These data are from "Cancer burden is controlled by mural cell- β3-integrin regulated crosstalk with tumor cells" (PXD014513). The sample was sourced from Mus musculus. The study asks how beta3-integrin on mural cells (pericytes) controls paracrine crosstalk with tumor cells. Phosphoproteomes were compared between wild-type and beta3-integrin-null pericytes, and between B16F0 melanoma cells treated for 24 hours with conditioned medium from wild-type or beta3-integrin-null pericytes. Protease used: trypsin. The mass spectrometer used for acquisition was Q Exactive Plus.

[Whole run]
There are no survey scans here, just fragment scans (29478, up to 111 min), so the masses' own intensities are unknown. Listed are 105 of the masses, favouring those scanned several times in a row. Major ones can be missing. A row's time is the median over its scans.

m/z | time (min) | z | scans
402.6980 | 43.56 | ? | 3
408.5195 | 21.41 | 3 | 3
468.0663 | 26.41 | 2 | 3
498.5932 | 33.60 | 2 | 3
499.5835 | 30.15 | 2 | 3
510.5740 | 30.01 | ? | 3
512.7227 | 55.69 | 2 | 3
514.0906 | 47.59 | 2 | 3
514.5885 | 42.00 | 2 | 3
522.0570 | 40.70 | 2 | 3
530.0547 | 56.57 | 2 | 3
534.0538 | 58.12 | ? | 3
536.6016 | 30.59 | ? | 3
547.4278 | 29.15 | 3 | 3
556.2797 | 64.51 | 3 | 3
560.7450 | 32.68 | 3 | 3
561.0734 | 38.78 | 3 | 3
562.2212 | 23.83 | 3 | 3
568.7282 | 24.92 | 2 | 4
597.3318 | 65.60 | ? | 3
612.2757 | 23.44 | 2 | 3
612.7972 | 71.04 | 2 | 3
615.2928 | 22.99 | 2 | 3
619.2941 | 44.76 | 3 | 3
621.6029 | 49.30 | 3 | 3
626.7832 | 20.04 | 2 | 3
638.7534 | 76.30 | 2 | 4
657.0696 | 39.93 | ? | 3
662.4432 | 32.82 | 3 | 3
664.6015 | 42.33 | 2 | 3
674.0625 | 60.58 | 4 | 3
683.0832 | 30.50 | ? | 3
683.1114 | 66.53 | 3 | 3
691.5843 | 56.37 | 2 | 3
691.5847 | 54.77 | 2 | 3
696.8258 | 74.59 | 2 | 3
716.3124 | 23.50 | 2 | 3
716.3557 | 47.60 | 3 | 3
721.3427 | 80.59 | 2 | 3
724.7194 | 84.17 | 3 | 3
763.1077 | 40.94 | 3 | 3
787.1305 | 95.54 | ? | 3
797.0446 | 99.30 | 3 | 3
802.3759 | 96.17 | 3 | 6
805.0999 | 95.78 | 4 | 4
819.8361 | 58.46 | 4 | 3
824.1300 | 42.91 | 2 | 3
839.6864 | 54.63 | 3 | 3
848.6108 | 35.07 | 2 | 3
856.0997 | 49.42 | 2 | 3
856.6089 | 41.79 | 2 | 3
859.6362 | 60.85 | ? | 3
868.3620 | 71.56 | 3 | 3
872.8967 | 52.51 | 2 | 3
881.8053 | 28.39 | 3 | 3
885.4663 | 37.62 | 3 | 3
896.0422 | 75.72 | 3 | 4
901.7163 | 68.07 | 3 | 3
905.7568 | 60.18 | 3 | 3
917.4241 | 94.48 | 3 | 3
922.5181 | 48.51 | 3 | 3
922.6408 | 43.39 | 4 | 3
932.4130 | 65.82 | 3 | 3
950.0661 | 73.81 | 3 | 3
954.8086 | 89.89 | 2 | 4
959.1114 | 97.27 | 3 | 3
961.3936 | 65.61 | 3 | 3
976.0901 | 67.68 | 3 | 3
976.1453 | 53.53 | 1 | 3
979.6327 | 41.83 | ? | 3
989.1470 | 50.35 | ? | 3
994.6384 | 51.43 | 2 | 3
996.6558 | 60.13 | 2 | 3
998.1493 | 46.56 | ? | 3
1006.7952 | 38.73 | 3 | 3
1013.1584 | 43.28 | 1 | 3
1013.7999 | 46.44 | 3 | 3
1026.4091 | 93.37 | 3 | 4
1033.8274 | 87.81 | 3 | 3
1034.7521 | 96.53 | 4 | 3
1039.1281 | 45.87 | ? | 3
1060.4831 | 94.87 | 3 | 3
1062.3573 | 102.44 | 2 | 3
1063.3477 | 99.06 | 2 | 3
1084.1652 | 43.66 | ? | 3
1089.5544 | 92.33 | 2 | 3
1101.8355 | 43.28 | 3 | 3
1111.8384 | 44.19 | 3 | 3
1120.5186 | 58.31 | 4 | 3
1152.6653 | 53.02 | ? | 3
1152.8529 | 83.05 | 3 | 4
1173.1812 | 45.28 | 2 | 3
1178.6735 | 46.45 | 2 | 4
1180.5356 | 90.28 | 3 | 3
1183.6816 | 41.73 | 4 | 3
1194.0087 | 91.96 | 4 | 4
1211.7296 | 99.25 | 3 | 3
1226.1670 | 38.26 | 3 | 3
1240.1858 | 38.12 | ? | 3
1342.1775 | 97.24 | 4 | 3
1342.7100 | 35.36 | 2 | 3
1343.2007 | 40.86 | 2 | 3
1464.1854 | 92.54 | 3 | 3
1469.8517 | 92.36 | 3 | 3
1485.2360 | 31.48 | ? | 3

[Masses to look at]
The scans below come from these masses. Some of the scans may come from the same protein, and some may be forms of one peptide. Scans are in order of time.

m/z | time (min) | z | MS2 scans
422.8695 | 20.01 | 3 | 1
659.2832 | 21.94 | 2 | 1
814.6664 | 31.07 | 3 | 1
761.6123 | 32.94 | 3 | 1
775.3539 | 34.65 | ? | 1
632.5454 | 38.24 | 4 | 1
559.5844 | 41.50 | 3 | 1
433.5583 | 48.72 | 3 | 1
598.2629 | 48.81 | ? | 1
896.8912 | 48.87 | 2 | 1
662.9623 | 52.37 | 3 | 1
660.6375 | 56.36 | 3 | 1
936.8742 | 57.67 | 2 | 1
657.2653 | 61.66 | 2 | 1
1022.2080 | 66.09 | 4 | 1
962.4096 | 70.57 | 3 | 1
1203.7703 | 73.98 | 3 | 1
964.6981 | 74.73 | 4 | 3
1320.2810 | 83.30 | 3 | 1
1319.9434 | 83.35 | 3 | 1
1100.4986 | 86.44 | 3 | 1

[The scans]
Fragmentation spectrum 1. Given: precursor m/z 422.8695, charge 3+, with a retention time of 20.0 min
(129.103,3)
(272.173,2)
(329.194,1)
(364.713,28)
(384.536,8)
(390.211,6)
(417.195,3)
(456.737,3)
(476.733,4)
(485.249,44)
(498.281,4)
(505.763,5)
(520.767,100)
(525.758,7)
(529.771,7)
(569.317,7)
Top candidate: KAGS[+79.9663]DAAASRPR
Est. probability: 99%
Close rivals: none
Source protein: Large ribosomal subunit protein eL6 (Rpl6, P47911)
Annotation:
  272.173 y2
  329.194 y6++
  364.713 y7++
  390.211 precursor-H3PO4+++
  417.195 precursor-NH3+++
  456.737 y9-H3PO4++
  485.249 y10-H3PO4++
  498.281 y4-NH3
  520.767 y11-H3PO4++
  569.317 y5-NH3

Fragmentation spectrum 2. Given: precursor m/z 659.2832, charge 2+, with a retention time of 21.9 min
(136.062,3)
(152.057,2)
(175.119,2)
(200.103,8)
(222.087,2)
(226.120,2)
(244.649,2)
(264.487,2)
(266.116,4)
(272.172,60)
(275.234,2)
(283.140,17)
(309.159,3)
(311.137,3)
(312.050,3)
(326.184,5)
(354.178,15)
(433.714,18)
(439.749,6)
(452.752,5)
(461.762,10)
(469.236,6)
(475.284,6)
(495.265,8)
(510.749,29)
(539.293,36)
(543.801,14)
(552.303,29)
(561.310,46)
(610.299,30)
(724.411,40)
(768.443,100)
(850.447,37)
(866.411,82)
Top candidate: AQT[+79.9663]APTKTS[+79.9663]PR
Est. probability: 90%
Close rivals: none
Source protein: E3 ubiquitin-protein ligase TRIP12 (Trip12, G5E870)
Annotation:
  175.119 y1
  200.103 b2
  272.172 y2
  283.140 b3-H3PO4
  354.178 b4-H3PO4
  433.714 y7++
  469.236 y8++
  510.749 y9-H3PO4++
  610.299 precursor-H3PO4++
  768.443 y7-H3PO4
  866.411 y7

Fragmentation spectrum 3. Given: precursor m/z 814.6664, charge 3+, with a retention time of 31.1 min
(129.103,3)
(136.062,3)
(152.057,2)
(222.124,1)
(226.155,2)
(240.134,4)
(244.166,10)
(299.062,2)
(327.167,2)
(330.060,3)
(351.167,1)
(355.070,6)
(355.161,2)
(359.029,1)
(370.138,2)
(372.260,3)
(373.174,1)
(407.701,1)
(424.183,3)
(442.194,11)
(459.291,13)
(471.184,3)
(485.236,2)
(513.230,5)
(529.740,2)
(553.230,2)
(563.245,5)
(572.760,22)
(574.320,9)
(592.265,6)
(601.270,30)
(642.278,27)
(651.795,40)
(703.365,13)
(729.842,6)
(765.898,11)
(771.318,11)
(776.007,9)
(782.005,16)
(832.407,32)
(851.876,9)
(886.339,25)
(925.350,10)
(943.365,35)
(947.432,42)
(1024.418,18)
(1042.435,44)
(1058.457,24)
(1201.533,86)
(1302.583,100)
Top candidate: [-17.0265]-QKSDAEEDGVTGS[+79.9663]QDEEDSKPK
Est. probability: 98%
Close rivals: none
Source protein: Calnexin (Canx, P35564)
Annotation:
  129.103 y1-H2O
  222.124 b2-H2O
  226.155 y2-H2O
  240.134 b2
  244.166 y2
  327.167 b3
  372.260 y3
  373.174 int(DGVT)
  407.701 y7-H2O++
  424.183 b4-H2O
  442.194 b4
  459.291 y4
  485.236 a5
  513.230 b5
  529.740 y9-NH3++
  563.245 b11-H2O++
  572.760 y10-H3PO4++
  574.320 y5
  601.270 y11-H3PO4++
  642.278 b6
  651.795 y12-H3PO4++
  703.365 y6
  729.842 y14-H3PO4++
  771.318 b7
  782.005 precursor-H3PO4+++
  832.407 y7
  851.876 y16-H3PO4++
  886.339 b8
  925.350 b9-H2O
  943.365 b9
  947.432 y8
  1024.418 b10-H2O
  1042.435 b10
  1058.457 y9-NH3
  1201.533 y11-H3PO4
  1302.583 y12-H3PO4

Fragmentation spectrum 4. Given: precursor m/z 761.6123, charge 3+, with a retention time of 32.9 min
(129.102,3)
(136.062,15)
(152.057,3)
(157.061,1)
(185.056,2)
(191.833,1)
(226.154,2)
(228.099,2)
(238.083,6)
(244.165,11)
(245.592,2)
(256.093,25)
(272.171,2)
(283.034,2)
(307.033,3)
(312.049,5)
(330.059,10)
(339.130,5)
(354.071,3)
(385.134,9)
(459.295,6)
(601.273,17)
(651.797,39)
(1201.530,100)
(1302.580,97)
Compared with scan 3, the neutral mass is about 159.16 Da lighter. Recurring here: that scan's y2 and y4. Moved by the same mass: that scan's b4 to 283.034 (b2 here), b5 to 354.071 (b3 here).
Top candidate: S[+79.9663]DAEEDGVTGS[+79.9663]QDEEDSKPK
Est. probability: 85%
Close rivals: none
Source protein: Calnexin (Canx, P35564)
Annotation:
  129.102 y1-H2O
  185.056 b2-H3PO4
  226.154 y2-H2O
  244.165 y2
  256.093 b3-H3PO4
  283.034 b2
  354.071 b3
  385.134 b4-H3PO4
  459.295 y4
  601.273 y11-H3PO4++
  651.797 y12-H3PO4++
  1201.530 y11-H3PO4
  1302.580 y12-H3PO4

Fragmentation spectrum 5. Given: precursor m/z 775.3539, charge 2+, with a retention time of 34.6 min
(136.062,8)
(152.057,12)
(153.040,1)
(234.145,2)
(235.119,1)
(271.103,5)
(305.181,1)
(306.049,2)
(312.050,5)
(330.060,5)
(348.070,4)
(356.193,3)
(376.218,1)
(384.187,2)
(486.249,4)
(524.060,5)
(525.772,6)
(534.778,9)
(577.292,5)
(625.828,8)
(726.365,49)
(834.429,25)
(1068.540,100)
Top candidate: SNS[+79.9663]LPHSAVSNAASK
Est. probability: 85%
Close rivals: S[+79.9663]NSLPHSAVSNAASK, probability 15%
The site of the modification is ambiguous.
Source protein: WD repeat-containing protein 20 (Wdr20, Q9D5R2)
Annotation for the first candidate:
  234.145 y2
  235.119 int(PH)
  271.103 b3-H3PO4
  305.181 y3
  376.218 y4
  384.187 b4-H3PO4
  486.249 y10++
  525.772 y11-H2O++
  534.778 y11++
  577.292 y6
  625.828 y13-H3PO4++
  726.365 precursor-H3PO4++
  834.429 y9
  1068.540 y11

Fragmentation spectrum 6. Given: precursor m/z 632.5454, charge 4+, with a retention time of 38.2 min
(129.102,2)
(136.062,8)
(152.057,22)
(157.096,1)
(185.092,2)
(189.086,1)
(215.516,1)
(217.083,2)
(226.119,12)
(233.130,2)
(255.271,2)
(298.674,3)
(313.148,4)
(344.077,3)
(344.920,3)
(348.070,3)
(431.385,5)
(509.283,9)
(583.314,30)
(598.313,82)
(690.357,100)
Top candidate: DTLSNPQS[+79.9663]PQPSPYNSPKPQHK
Est. probability: 45%
Close rivals: DTLS[+79.9663]NPQSPQPSPYNSPKPQHK, probability 10%
The site of the modification is ambiguous.
Source protein: Isoform 3 of E3 ubiquitin-protein ligase NEDD4-like (Nedd4l, Q8CFI0-3) (or a close relative), if the peptide is right
Annotation for the first candidate:
  129.102 y1-H2O
  157.096 int(PS-CO)
  185.092 int(PS)
  189.086 a2
  217.083 b2
  226.119 int(PQ)
  509.283 y4
  598.313 y10++
  690.357 y12++

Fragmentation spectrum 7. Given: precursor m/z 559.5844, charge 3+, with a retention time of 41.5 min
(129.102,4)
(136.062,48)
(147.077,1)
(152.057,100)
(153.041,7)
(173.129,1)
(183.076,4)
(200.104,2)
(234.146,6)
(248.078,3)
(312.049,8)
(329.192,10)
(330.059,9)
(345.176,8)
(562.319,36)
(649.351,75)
Top candidate: AQSTDS[+79.9663]LGTSSSLQSK
Est. probability: 45%
Close rivals: AQS[+79.9663]TDSLGTSSSLQSK, probability 25%; AQST[+79.9663]DSLGTSSSLQSK, probability 10%
The site of the modification is ambiguous.
Source protein: Rab GTPase-binding effector protein 1 (Rabep1, O35551), if the peptide is right
Annotation for the first candidate:
  129.102 y1-H2O
  183.076 b2-NH3
  200.104 b2
  234.146 y2
  345.176 y3-NH3
  562.319 y5
  649.351 y6

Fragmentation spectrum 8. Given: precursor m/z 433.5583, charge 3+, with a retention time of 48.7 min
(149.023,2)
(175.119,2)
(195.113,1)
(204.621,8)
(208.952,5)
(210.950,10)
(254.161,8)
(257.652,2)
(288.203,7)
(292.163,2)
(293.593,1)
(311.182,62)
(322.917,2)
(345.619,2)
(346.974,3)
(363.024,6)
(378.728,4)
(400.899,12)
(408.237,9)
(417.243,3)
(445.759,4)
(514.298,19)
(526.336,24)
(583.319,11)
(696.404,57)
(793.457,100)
Top candidate: RPGPPLS[+79.9663]PEIR
Est. probability: 99%
Close rivals: none
Source protein: Chromosome alignment-maintaining phosphoprotein 1 (Champ1, Q8K327)
Annotation:
  175.119 y1
  195.113 int(PP)
  204.621 b4++
  254.161 b2
  257.652 y4++
  288.203 y2
  292.163 y5-H3PO4++
  311.182 b3
  400.899 precursor-H3PO4+++
  408.237 b4
  417.243 y3
  445.759 y8-H3PO4++
  514.298 y4
  583.319 y5-H3PO4
  696.404 y6-H3PO4
  793.457 y7-H3PO4

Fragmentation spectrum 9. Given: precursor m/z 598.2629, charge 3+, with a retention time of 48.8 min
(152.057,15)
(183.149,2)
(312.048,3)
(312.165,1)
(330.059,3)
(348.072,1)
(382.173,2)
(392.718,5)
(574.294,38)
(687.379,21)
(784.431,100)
Top candidate: SS[+79.9663]SVGSSSSYPISSAGPR
Est. probability: 10%
Close rivals: SSSVGSSS[+79.9663]SYPISSAGPR, probability 10%; SSSVGSS[+79.9663]SSYPISSAGPR, probability 10%; S[+79.9663]SSVGSSSSYPISSAGPR, probability 10%
The site of the modification is ambiguous.
Source protein: Isoform PLEC-1A of Plectin (Plec, Q9QXS1-3) (or a close relative), if the peptide is right
Annotation for the first candidate:
  312.165 y3-NH3
  392.718 y8++
  574.294 y6
  687.379 y7
  784.431 y8

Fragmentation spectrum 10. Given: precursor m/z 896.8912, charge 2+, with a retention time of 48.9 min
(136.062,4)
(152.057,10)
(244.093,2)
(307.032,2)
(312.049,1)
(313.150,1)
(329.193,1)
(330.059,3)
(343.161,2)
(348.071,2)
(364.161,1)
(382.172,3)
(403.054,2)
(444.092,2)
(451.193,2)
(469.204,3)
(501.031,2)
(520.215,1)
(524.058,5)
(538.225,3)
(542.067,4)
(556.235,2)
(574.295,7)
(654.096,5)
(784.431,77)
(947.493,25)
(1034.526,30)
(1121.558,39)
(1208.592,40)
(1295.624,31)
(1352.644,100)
Top candidate: SS[+79.9663]SVGSSSSYPISSAGPR
Est. probability: 40%
Close rivals: SSS[+79.9663]VGSSSSYPISSAGPR, probability 30%; S[+79.9663]SSVGSSSSYPISSAGPR, probability 30%
The site of the modification is ambiguous.
Source protein: Isoform PLEC-1A of Plectin (Plec, Q9QXS1-3) (or a close relative)
Annotation for the first candidate:
  244.093 b3-H3PO4
  313.150 int(SAGP)
  329.193 y3
  343.161 b4-H3PO4
  574.295 y6
  784.431 y8
  947.493 y9
  1034.526 y10
  1121.558 y11
  1208.592 y12
  1295.624 y13
  1352.644 y14

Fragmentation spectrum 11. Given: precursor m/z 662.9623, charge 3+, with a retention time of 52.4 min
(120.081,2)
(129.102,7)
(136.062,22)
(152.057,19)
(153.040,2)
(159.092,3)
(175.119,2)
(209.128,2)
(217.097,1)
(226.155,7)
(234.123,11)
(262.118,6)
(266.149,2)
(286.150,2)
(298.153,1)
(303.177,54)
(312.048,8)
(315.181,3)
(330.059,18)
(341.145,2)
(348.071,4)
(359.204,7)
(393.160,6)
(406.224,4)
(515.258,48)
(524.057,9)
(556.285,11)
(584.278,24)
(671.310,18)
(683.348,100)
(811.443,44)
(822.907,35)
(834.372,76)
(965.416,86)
Top candidate: KPSSS[+79.9663]PDLWKVS[+79.9663]PDQR
Est. probability: 35%
Close rivals: KPS[+79.9663]SSPDLWKVS[+79.9663]PDQR, probability 25%; KPSS[+79.9663]SPDLWKVS[+79.9663]PDQR, probability 25%
The site of the modification is ambiguous.
Source protein: Chromosome alignment-maintaining phosphoprotein 1 (Champ1, Q8K327)
Annotation for the first candidate:
  159.092 W immonium
  175.119 y1
  209.128 b2-NH3
  226.155 b2
  286.150 y2-NH3
  303.177 y2
  315.181 int(WK)
  341.145 int(PDQ)
  406.224 y7-H3PO4++
  515.258 y4
  584.278 y5-H3PO4
  683.348 y6-H3PO4
  811.443 y7-H3PO4

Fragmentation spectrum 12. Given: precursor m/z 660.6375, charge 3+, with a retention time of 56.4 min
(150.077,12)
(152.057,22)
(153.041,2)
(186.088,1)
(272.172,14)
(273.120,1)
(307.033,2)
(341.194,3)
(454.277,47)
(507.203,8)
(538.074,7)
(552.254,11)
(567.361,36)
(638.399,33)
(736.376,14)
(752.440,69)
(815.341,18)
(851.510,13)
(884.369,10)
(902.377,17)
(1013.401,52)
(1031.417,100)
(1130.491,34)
Top candidate: SGQSFHGNSEVNAILS[+79.9663]PR
Est. probability: 99%
Close rivals: none
Source protein: Pumilio homolog 2 (Pum2, Q80U58)
Annotation:
  186.088 int(GQ)
  272.172 y2
  273.120 b3
  341.194 y3-H3PO4
  454.277 y4-H3PO4
  507.203 b10-H2O++
  552.254 y4
  567.361 y5-H3PO4
  638.399 y6-H3PO4
  736.376 y6
  752.440 y7-H3PO4
  815.341 b8
  851.510 y8-H3PO4
  884.369 b9-H2O
  902.377 b9
  1013.401 b10-H2O
  1031.417 b10
  1130.491 b11

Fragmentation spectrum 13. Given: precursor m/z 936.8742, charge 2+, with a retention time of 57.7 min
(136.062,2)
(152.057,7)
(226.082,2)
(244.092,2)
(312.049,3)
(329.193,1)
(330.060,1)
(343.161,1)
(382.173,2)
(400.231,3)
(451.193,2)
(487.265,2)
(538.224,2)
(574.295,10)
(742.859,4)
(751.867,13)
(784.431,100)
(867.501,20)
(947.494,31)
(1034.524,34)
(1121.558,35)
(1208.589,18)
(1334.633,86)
Top candidate: SS[+79.9663]SVGS[+79.9663]SSSYPISSAGPR
Est. probability: 45%
Close rivals: S[+79.9663]SSVGS[+79.9663]SSSYPISSAGPR, probability 30%; SSS[+79.9663]VGS[+79.9663]SSSYPISSAGPR, probability 20%
The site of the modification is ambiguous.
Source protein: Isoform PLEC-1A of Plectin (Plec, Q9QXS1-3) (or a close relative)
Annotation for the first candidate:
  244.092 b3-H3PO4
  329.193 y3
  343.161 b4-H3PO4
  400.231 y4
  487.265 y5
  574.295 y6
  784.431 y8
  947.494 y9
  1034.524 y10
  1121.558 y11
  1208.589 y12
  1334.633 y14-H3PO4

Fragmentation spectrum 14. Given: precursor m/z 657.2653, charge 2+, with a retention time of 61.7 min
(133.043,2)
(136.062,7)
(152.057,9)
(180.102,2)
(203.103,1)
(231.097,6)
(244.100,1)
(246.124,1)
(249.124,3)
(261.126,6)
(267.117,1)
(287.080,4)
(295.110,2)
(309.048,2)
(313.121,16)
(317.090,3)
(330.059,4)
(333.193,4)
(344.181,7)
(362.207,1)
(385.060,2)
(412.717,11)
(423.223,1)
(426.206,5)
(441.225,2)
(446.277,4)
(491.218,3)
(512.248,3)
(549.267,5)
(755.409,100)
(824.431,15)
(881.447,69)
Top candidate: SSC[+57.0215]GS[+79.9663]PPDLWK
Est. probability: 95%
Close rivals: none
Source protein: Chromosome alignment-maintaining phosphoprotein 1 (Champ1, Q8K327)
Annotation:
  133.043 C(cam) immonium
  317.090 b3-H2O
  333.193 y2
  385.060 int(C[+57.0215]GS[+79.9663])
  412.717 y7-H3PO4++
  423.223 int(PPDL)
  441.225 y8-H3PO4++
  446.277 y3
  512.248 int(PDLW)
  755.409 y6
  824.431 y7-H3PO4
  881.447 y8-H3PO4

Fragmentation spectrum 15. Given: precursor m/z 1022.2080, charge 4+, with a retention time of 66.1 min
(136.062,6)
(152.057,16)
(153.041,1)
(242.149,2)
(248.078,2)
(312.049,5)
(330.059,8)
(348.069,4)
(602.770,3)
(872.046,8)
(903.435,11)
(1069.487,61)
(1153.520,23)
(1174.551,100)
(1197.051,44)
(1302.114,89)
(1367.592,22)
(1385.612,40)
Top candidate: LQQENNHQETYPLSVS[+79.9663]PVENNHC[+57.0215]LPSSPWQESTR
Est. probability: 55%
Close rivals: none
Source protein: Transcription factor ETV6 (Etv6, P97360), if the peptide is right
Annotation:
  242.149 b2
  602.770 b10-H2O++
  903.435 y7
  1069.487 y18++
  1174.551 y10
  1197.051 y21-H3PO4++
  1302.114 y23-H3PO4++
  1367.592 b11-H2O
  1385.612 b11

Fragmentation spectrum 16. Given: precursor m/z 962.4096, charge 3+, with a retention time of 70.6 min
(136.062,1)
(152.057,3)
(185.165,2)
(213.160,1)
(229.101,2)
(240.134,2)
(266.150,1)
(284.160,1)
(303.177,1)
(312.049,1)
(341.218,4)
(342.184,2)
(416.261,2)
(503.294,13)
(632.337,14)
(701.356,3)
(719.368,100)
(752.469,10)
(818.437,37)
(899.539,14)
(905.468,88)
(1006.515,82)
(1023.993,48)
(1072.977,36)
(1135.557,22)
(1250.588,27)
Top candidate: VLQKPSVFGS[+79.9663]DS[+79.9663]DDDETSVSESLQR
Est. probability: 98%
Close rivals: none
Source protein: Nuclear speckle splicing regulatory protein 1 (Nsrp1, Q5NCR9)
Annotation:
  185.165 a2
  213.160 b2
  266.150 int(PSV-H2O)
  284.160 int(PSV)
  303.177 y2
  341.218 b3
  416.261 y3
  503.294 y4
  632.337 y5
  701.356 y6-H2O
  719.368 y6
  752.469 b7
  818.437 y7
  899.539 b8
  905.468 y8
  1006.515 y9
  1135.557 y10
  1250.588 y11

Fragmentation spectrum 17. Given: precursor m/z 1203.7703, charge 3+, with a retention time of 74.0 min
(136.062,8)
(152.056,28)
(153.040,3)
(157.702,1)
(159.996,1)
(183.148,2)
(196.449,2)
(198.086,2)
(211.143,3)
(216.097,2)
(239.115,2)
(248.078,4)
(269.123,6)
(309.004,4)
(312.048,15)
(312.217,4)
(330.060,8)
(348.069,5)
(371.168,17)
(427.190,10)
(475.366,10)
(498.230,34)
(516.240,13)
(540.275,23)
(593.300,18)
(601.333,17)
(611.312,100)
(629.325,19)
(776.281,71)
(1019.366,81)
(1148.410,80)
Top candidate: GASAATGIPLES[+79.9663]DEDS[+79.9663]NDNDNDLENENC[+57.0215]MHTN
Est. probability: 60%
Close rivals: none
Source protein: Ubiquitin carboxyl-terminal hydrolase 15 (Usp15, Q8R5H1), if the peptide is right
Annotation:
  183.148 int(IP-CO)
  198.086 b3-H2O
  211.143 int(IP)
  216.097 b3
  239.115 int(HT)
  269.123 b4-H2O
  371.168 y3
  498.230 b7-H2O
  516.240 b7
  601.333 a8
  611.312 b8-H2O
  629.325 b8
  776.281 y6
  1019.366 y8
  1148.410 y9

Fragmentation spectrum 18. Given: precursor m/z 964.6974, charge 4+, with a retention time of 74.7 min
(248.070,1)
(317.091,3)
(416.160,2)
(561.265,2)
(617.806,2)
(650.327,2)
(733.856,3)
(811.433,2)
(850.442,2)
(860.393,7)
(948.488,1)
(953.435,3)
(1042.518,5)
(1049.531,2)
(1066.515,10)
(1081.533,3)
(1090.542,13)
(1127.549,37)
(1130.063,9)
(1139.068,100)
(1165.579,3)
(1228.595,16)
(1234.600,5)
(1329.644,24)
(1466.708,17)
Top candidate: SC[+57.0215]S[+79.9663]VTDTVAEQAHLPPPSVAYVHTTPGLPSGWEER
Est. probability: 60%
Close rivals: SC[+57.0215]SVTDT[+79.9663]VAEQAHLPPPSVAYVHTTPGLPSGWEER, probability 10%; SC[+57.0215]SVT[+79.9663]DTVAEQAHLPPPSVAYVHTTPGLPSGWEER, probability 10%; S[+79.9663]C[+57.0215]SVTDTVAEQAHLPPPSVAYVHTTPGLPSGWEER, probability 5%
The site of the modification is ambiguous.
Source protein: Isoform 3 of E3 ubiquitin-protein ligase NEDD4-like (Nedd4l, Q8CFI0-3) (or a close relative)
Annotation for the first candidate:
  248.070 b2
  317.091 b3-H3PO4
  416.160 b4-H3PO4
  733.856 y13++
  860.393 y7
  1081.533 y20-H2O++
  1090.542 y20++
  1127.549 y10
  1130.063 y21-H2O++
  1139.068 y21++
  1228.595 y11
  1329.644 y12
  1466.708 y13

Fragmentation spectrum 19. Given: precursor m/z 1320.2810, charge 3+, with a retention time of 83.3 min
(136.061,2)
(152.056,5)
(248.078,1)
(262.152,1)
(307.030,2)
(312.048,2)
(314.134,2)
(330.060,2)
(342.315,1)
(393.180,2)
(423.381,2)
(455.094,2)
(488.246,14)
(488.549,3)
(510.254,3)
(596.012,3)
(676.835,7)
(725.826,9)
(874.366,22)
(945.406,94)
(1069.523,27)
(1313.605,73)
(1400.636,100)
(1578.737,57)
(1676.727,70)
Top candidate: HSSFADTGAAPSALSPESPVLATSPEPWGPSLSAS[+79.9663]PESR isolated at M+1
Est. probability: 45%
Close rivals: HSSFADTGAAPSALSPESPVLATSPEPWGPSLS[+79.9663]ASPESR isolated at M+1, probability 10%
The site of the modification is ambiguous.
Source protein: Chromosome alignment-maintaining phosphoprotein 1 (Champ1, Q8K327), if the peptide is right
Annotation for the first candidate:
  262.152 y2
  314.134 b6-H2O++
  393.180 int(SSFA)
  488.246 y4
  510.254 int(PESPV)
  676.835 y13-H3PO4++
  725.826 y13++
  874.366 b9
  945.406 b10
  1069.523 y11-H3PO4
  1313.605 b14
  1400.636 b15
  1578.737 y15-H3PO4
  1676.727 y15

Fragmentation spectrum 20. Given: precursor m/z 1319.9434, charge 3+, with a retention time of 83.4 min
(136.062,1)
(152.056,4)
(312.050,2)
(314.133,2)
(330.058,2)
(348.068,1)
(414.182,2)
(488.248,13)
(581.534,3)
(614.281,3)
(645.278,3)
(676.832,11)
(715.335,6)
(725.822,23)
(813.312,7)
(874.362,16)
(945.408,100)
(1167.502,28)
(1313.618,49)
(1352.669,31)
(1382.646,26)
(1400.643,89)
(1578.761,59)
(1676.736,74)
Top candidate: HSSFADTGAAPSALSPESPVLATSPEPWGPSLSAS[+79.9663]PESR
Est. probability: 50%
Close rivals: HSSFADTGAAPSALSPESPVLATSPEPWGPSLS[+79.9663]ASPESR, probability 10%
The site of the modification is ambiguous.
Source protein: Chromosome alignment-maintaining phosphoprotein 1 (Champ1, Q8K327), if the peptide is right
Annotation for the first candidate:
  314.133 b6-H2O++
  488.248 y4
  676.832 y13-H3PO4++
  715.335 y7-H3PO4
  725.822 y13++
  813.312 y7
  874.362 b9
  945.408 b10
  1167.502 y11
  1313.618 b14
  1352.669 y13-H3PO4
  1382.646 b15-H2O
  1400.643 b15
  1578.761 y15-H3PO4
  1676.736 y15

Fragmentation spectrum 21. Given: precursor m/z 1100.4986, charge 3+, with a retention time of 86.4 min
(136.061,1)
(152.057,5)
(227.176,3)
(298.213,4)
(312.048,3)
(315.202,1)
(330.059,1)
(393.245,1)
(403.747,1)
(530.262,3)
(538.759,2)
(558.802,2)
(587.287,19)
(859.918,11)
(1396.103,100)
Top candidate: LLALSNES[+79.9663]DSEENVC[+57.0215]EAELDTDLFPRPR
Est. probability: 25%
Close rivals: LLALSNESDS[+79.9663]EENVC[+57.0215]EAELDTDLFPRPR, probability 20%; LLALS[+79.9663]NESDSEENVC[+57.0215]EAELDTDLFPRPR, probability 15%
The site of the modification is ambiguous.
Source protein: DDB1- and CUL4-associated factor 5 (Dcaf5, Q80T85), if the peptide is right
Annotation for the first candidate:
  227.176 b2
  298.213 b3
  393.245 y6++
  558.802 y9++
  859.918 y14++
  1396.103 y24-H3PO4++

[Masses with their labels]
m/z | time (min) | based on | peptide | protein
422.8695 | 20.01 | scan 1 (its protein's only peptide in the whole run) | KAGS[+79.9663]DAAASRPR | Rpl6 (rests on one peptide)
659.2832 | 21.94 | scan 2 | AQT[+79.9663]APTKTS[+79.9663]PR | Trip12
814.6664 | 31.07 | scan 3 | [-17.0265]-QKSDAEEDGVTGS[+79.9663]QDEEDSKPK | Canx
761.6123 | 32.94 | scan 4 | S[+79.9663]DAEEDGVTGS[+79.9663]QDEEDSKPK | Canx
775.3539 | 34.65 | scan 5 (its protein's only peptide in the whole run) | SNS[+79.9663]LPHSAVSNAASK (site uncertain) | Wdr20 (rests on one peptide)
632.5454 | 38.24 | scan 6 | DTLSNPQS[+79.9663]PQPSPYNSPKPQHK (only a guess) | Nedd4l (or a close relative), if the peptide is right
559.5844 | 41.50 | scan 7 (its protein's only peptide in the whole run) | AQSTDS[+79.9663]LGTSSSLQSK (only a guess) | Rabep1, if the peptide is right (rests on one peptide)
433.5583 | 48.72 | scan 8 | RPGPPLS[+79.9663]PEIR | Champ1
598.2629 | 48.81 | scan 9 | SS[+79.9663]SVGSSSSYPISSAGPR (only a guess) | Plec (or a close relative), if the peptide is right
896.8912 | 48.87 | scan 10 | SS[+79.9663]SVGSSSSYPISSAGPR (site uncertain) | Plec (or a close relative)
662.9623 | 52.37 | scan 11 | KPSSS[+79.9663]PDLWKVS[+79.9663]PDQR (site uncertain) | Champ1
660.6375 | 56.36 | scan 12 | SGQSFHGNSEVNAILS[+79.9663]PR | Pum2
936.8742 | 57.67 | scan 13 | SS[+79.9663]SVGS[+79.9663]SSSYPISSAGPR (site uncertain) | Plec (or a close relative)
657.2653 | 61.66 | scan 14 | SSC[+57.0215]GS[+79.9663]PPDLWK | Champ1
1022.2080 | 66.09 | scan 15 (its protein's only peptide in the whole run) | LQQENNHQETYPLSVS[+79.9663]PVENNHC[+57.0215]LPSSPWQESTR (uncertain) | Etv6, if the peptide is right (rests on one peptide)
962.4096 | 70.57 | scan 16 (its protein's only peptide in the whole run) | VLQKPSVFGS[+79.9663]DS[+79.9663]DDDETSVSESLQR | Nsrp1 (rests on one peptide)
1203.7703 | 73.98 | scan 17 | GASAATGIPLES[+79.9663]DEDS[+79.9663]NDNDNDLENENC[+57.0215]MHTN (uncertain) | Usp15, if the peptide is right
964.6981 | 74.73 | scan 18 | SC[+57.0215]S[+79.9663]VTDTVAEQAHLPPPSVAYVHTTPGLPSGWEER (site uncertain) | Nedd4l (or a close relative)
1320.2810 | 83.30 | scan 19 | HSSFADTGAAPSALSPESPVLATSPEPWGPSLSAS[+79.9663]PESR isolated at M+1 (only a guess) | Champ1, if the peptide is right
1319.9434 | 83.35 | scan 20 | HSSFADTGAAPSALSPESPVLATSPEPWGPSLSAS[+79.9663]PESR (only a guess) | Champ1, if the peptide is right
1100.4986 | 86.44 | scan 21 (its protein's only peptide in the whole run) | LLALSNES[+79.9663]DSEENVC[+57.0215]EAELDTDLFPRPR (only a guess) | Dcaf5, if the peptide is right (rests on one peptide)

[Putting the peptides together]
- Scans 3 and 4: 2 peptides of Calnexin (Canx, P35564). These scans cover residues 551-572 of its 591 residues.
- Scans 8, 11 and 14: 3 peptides of Chromosome alignment-maintaining phosphoprotein 1 (Champ1, Q8K327). These scans cover residues 410-420, 430-445 and 460-470 of its 802 residues. Scans 19 and 20 may belong here too.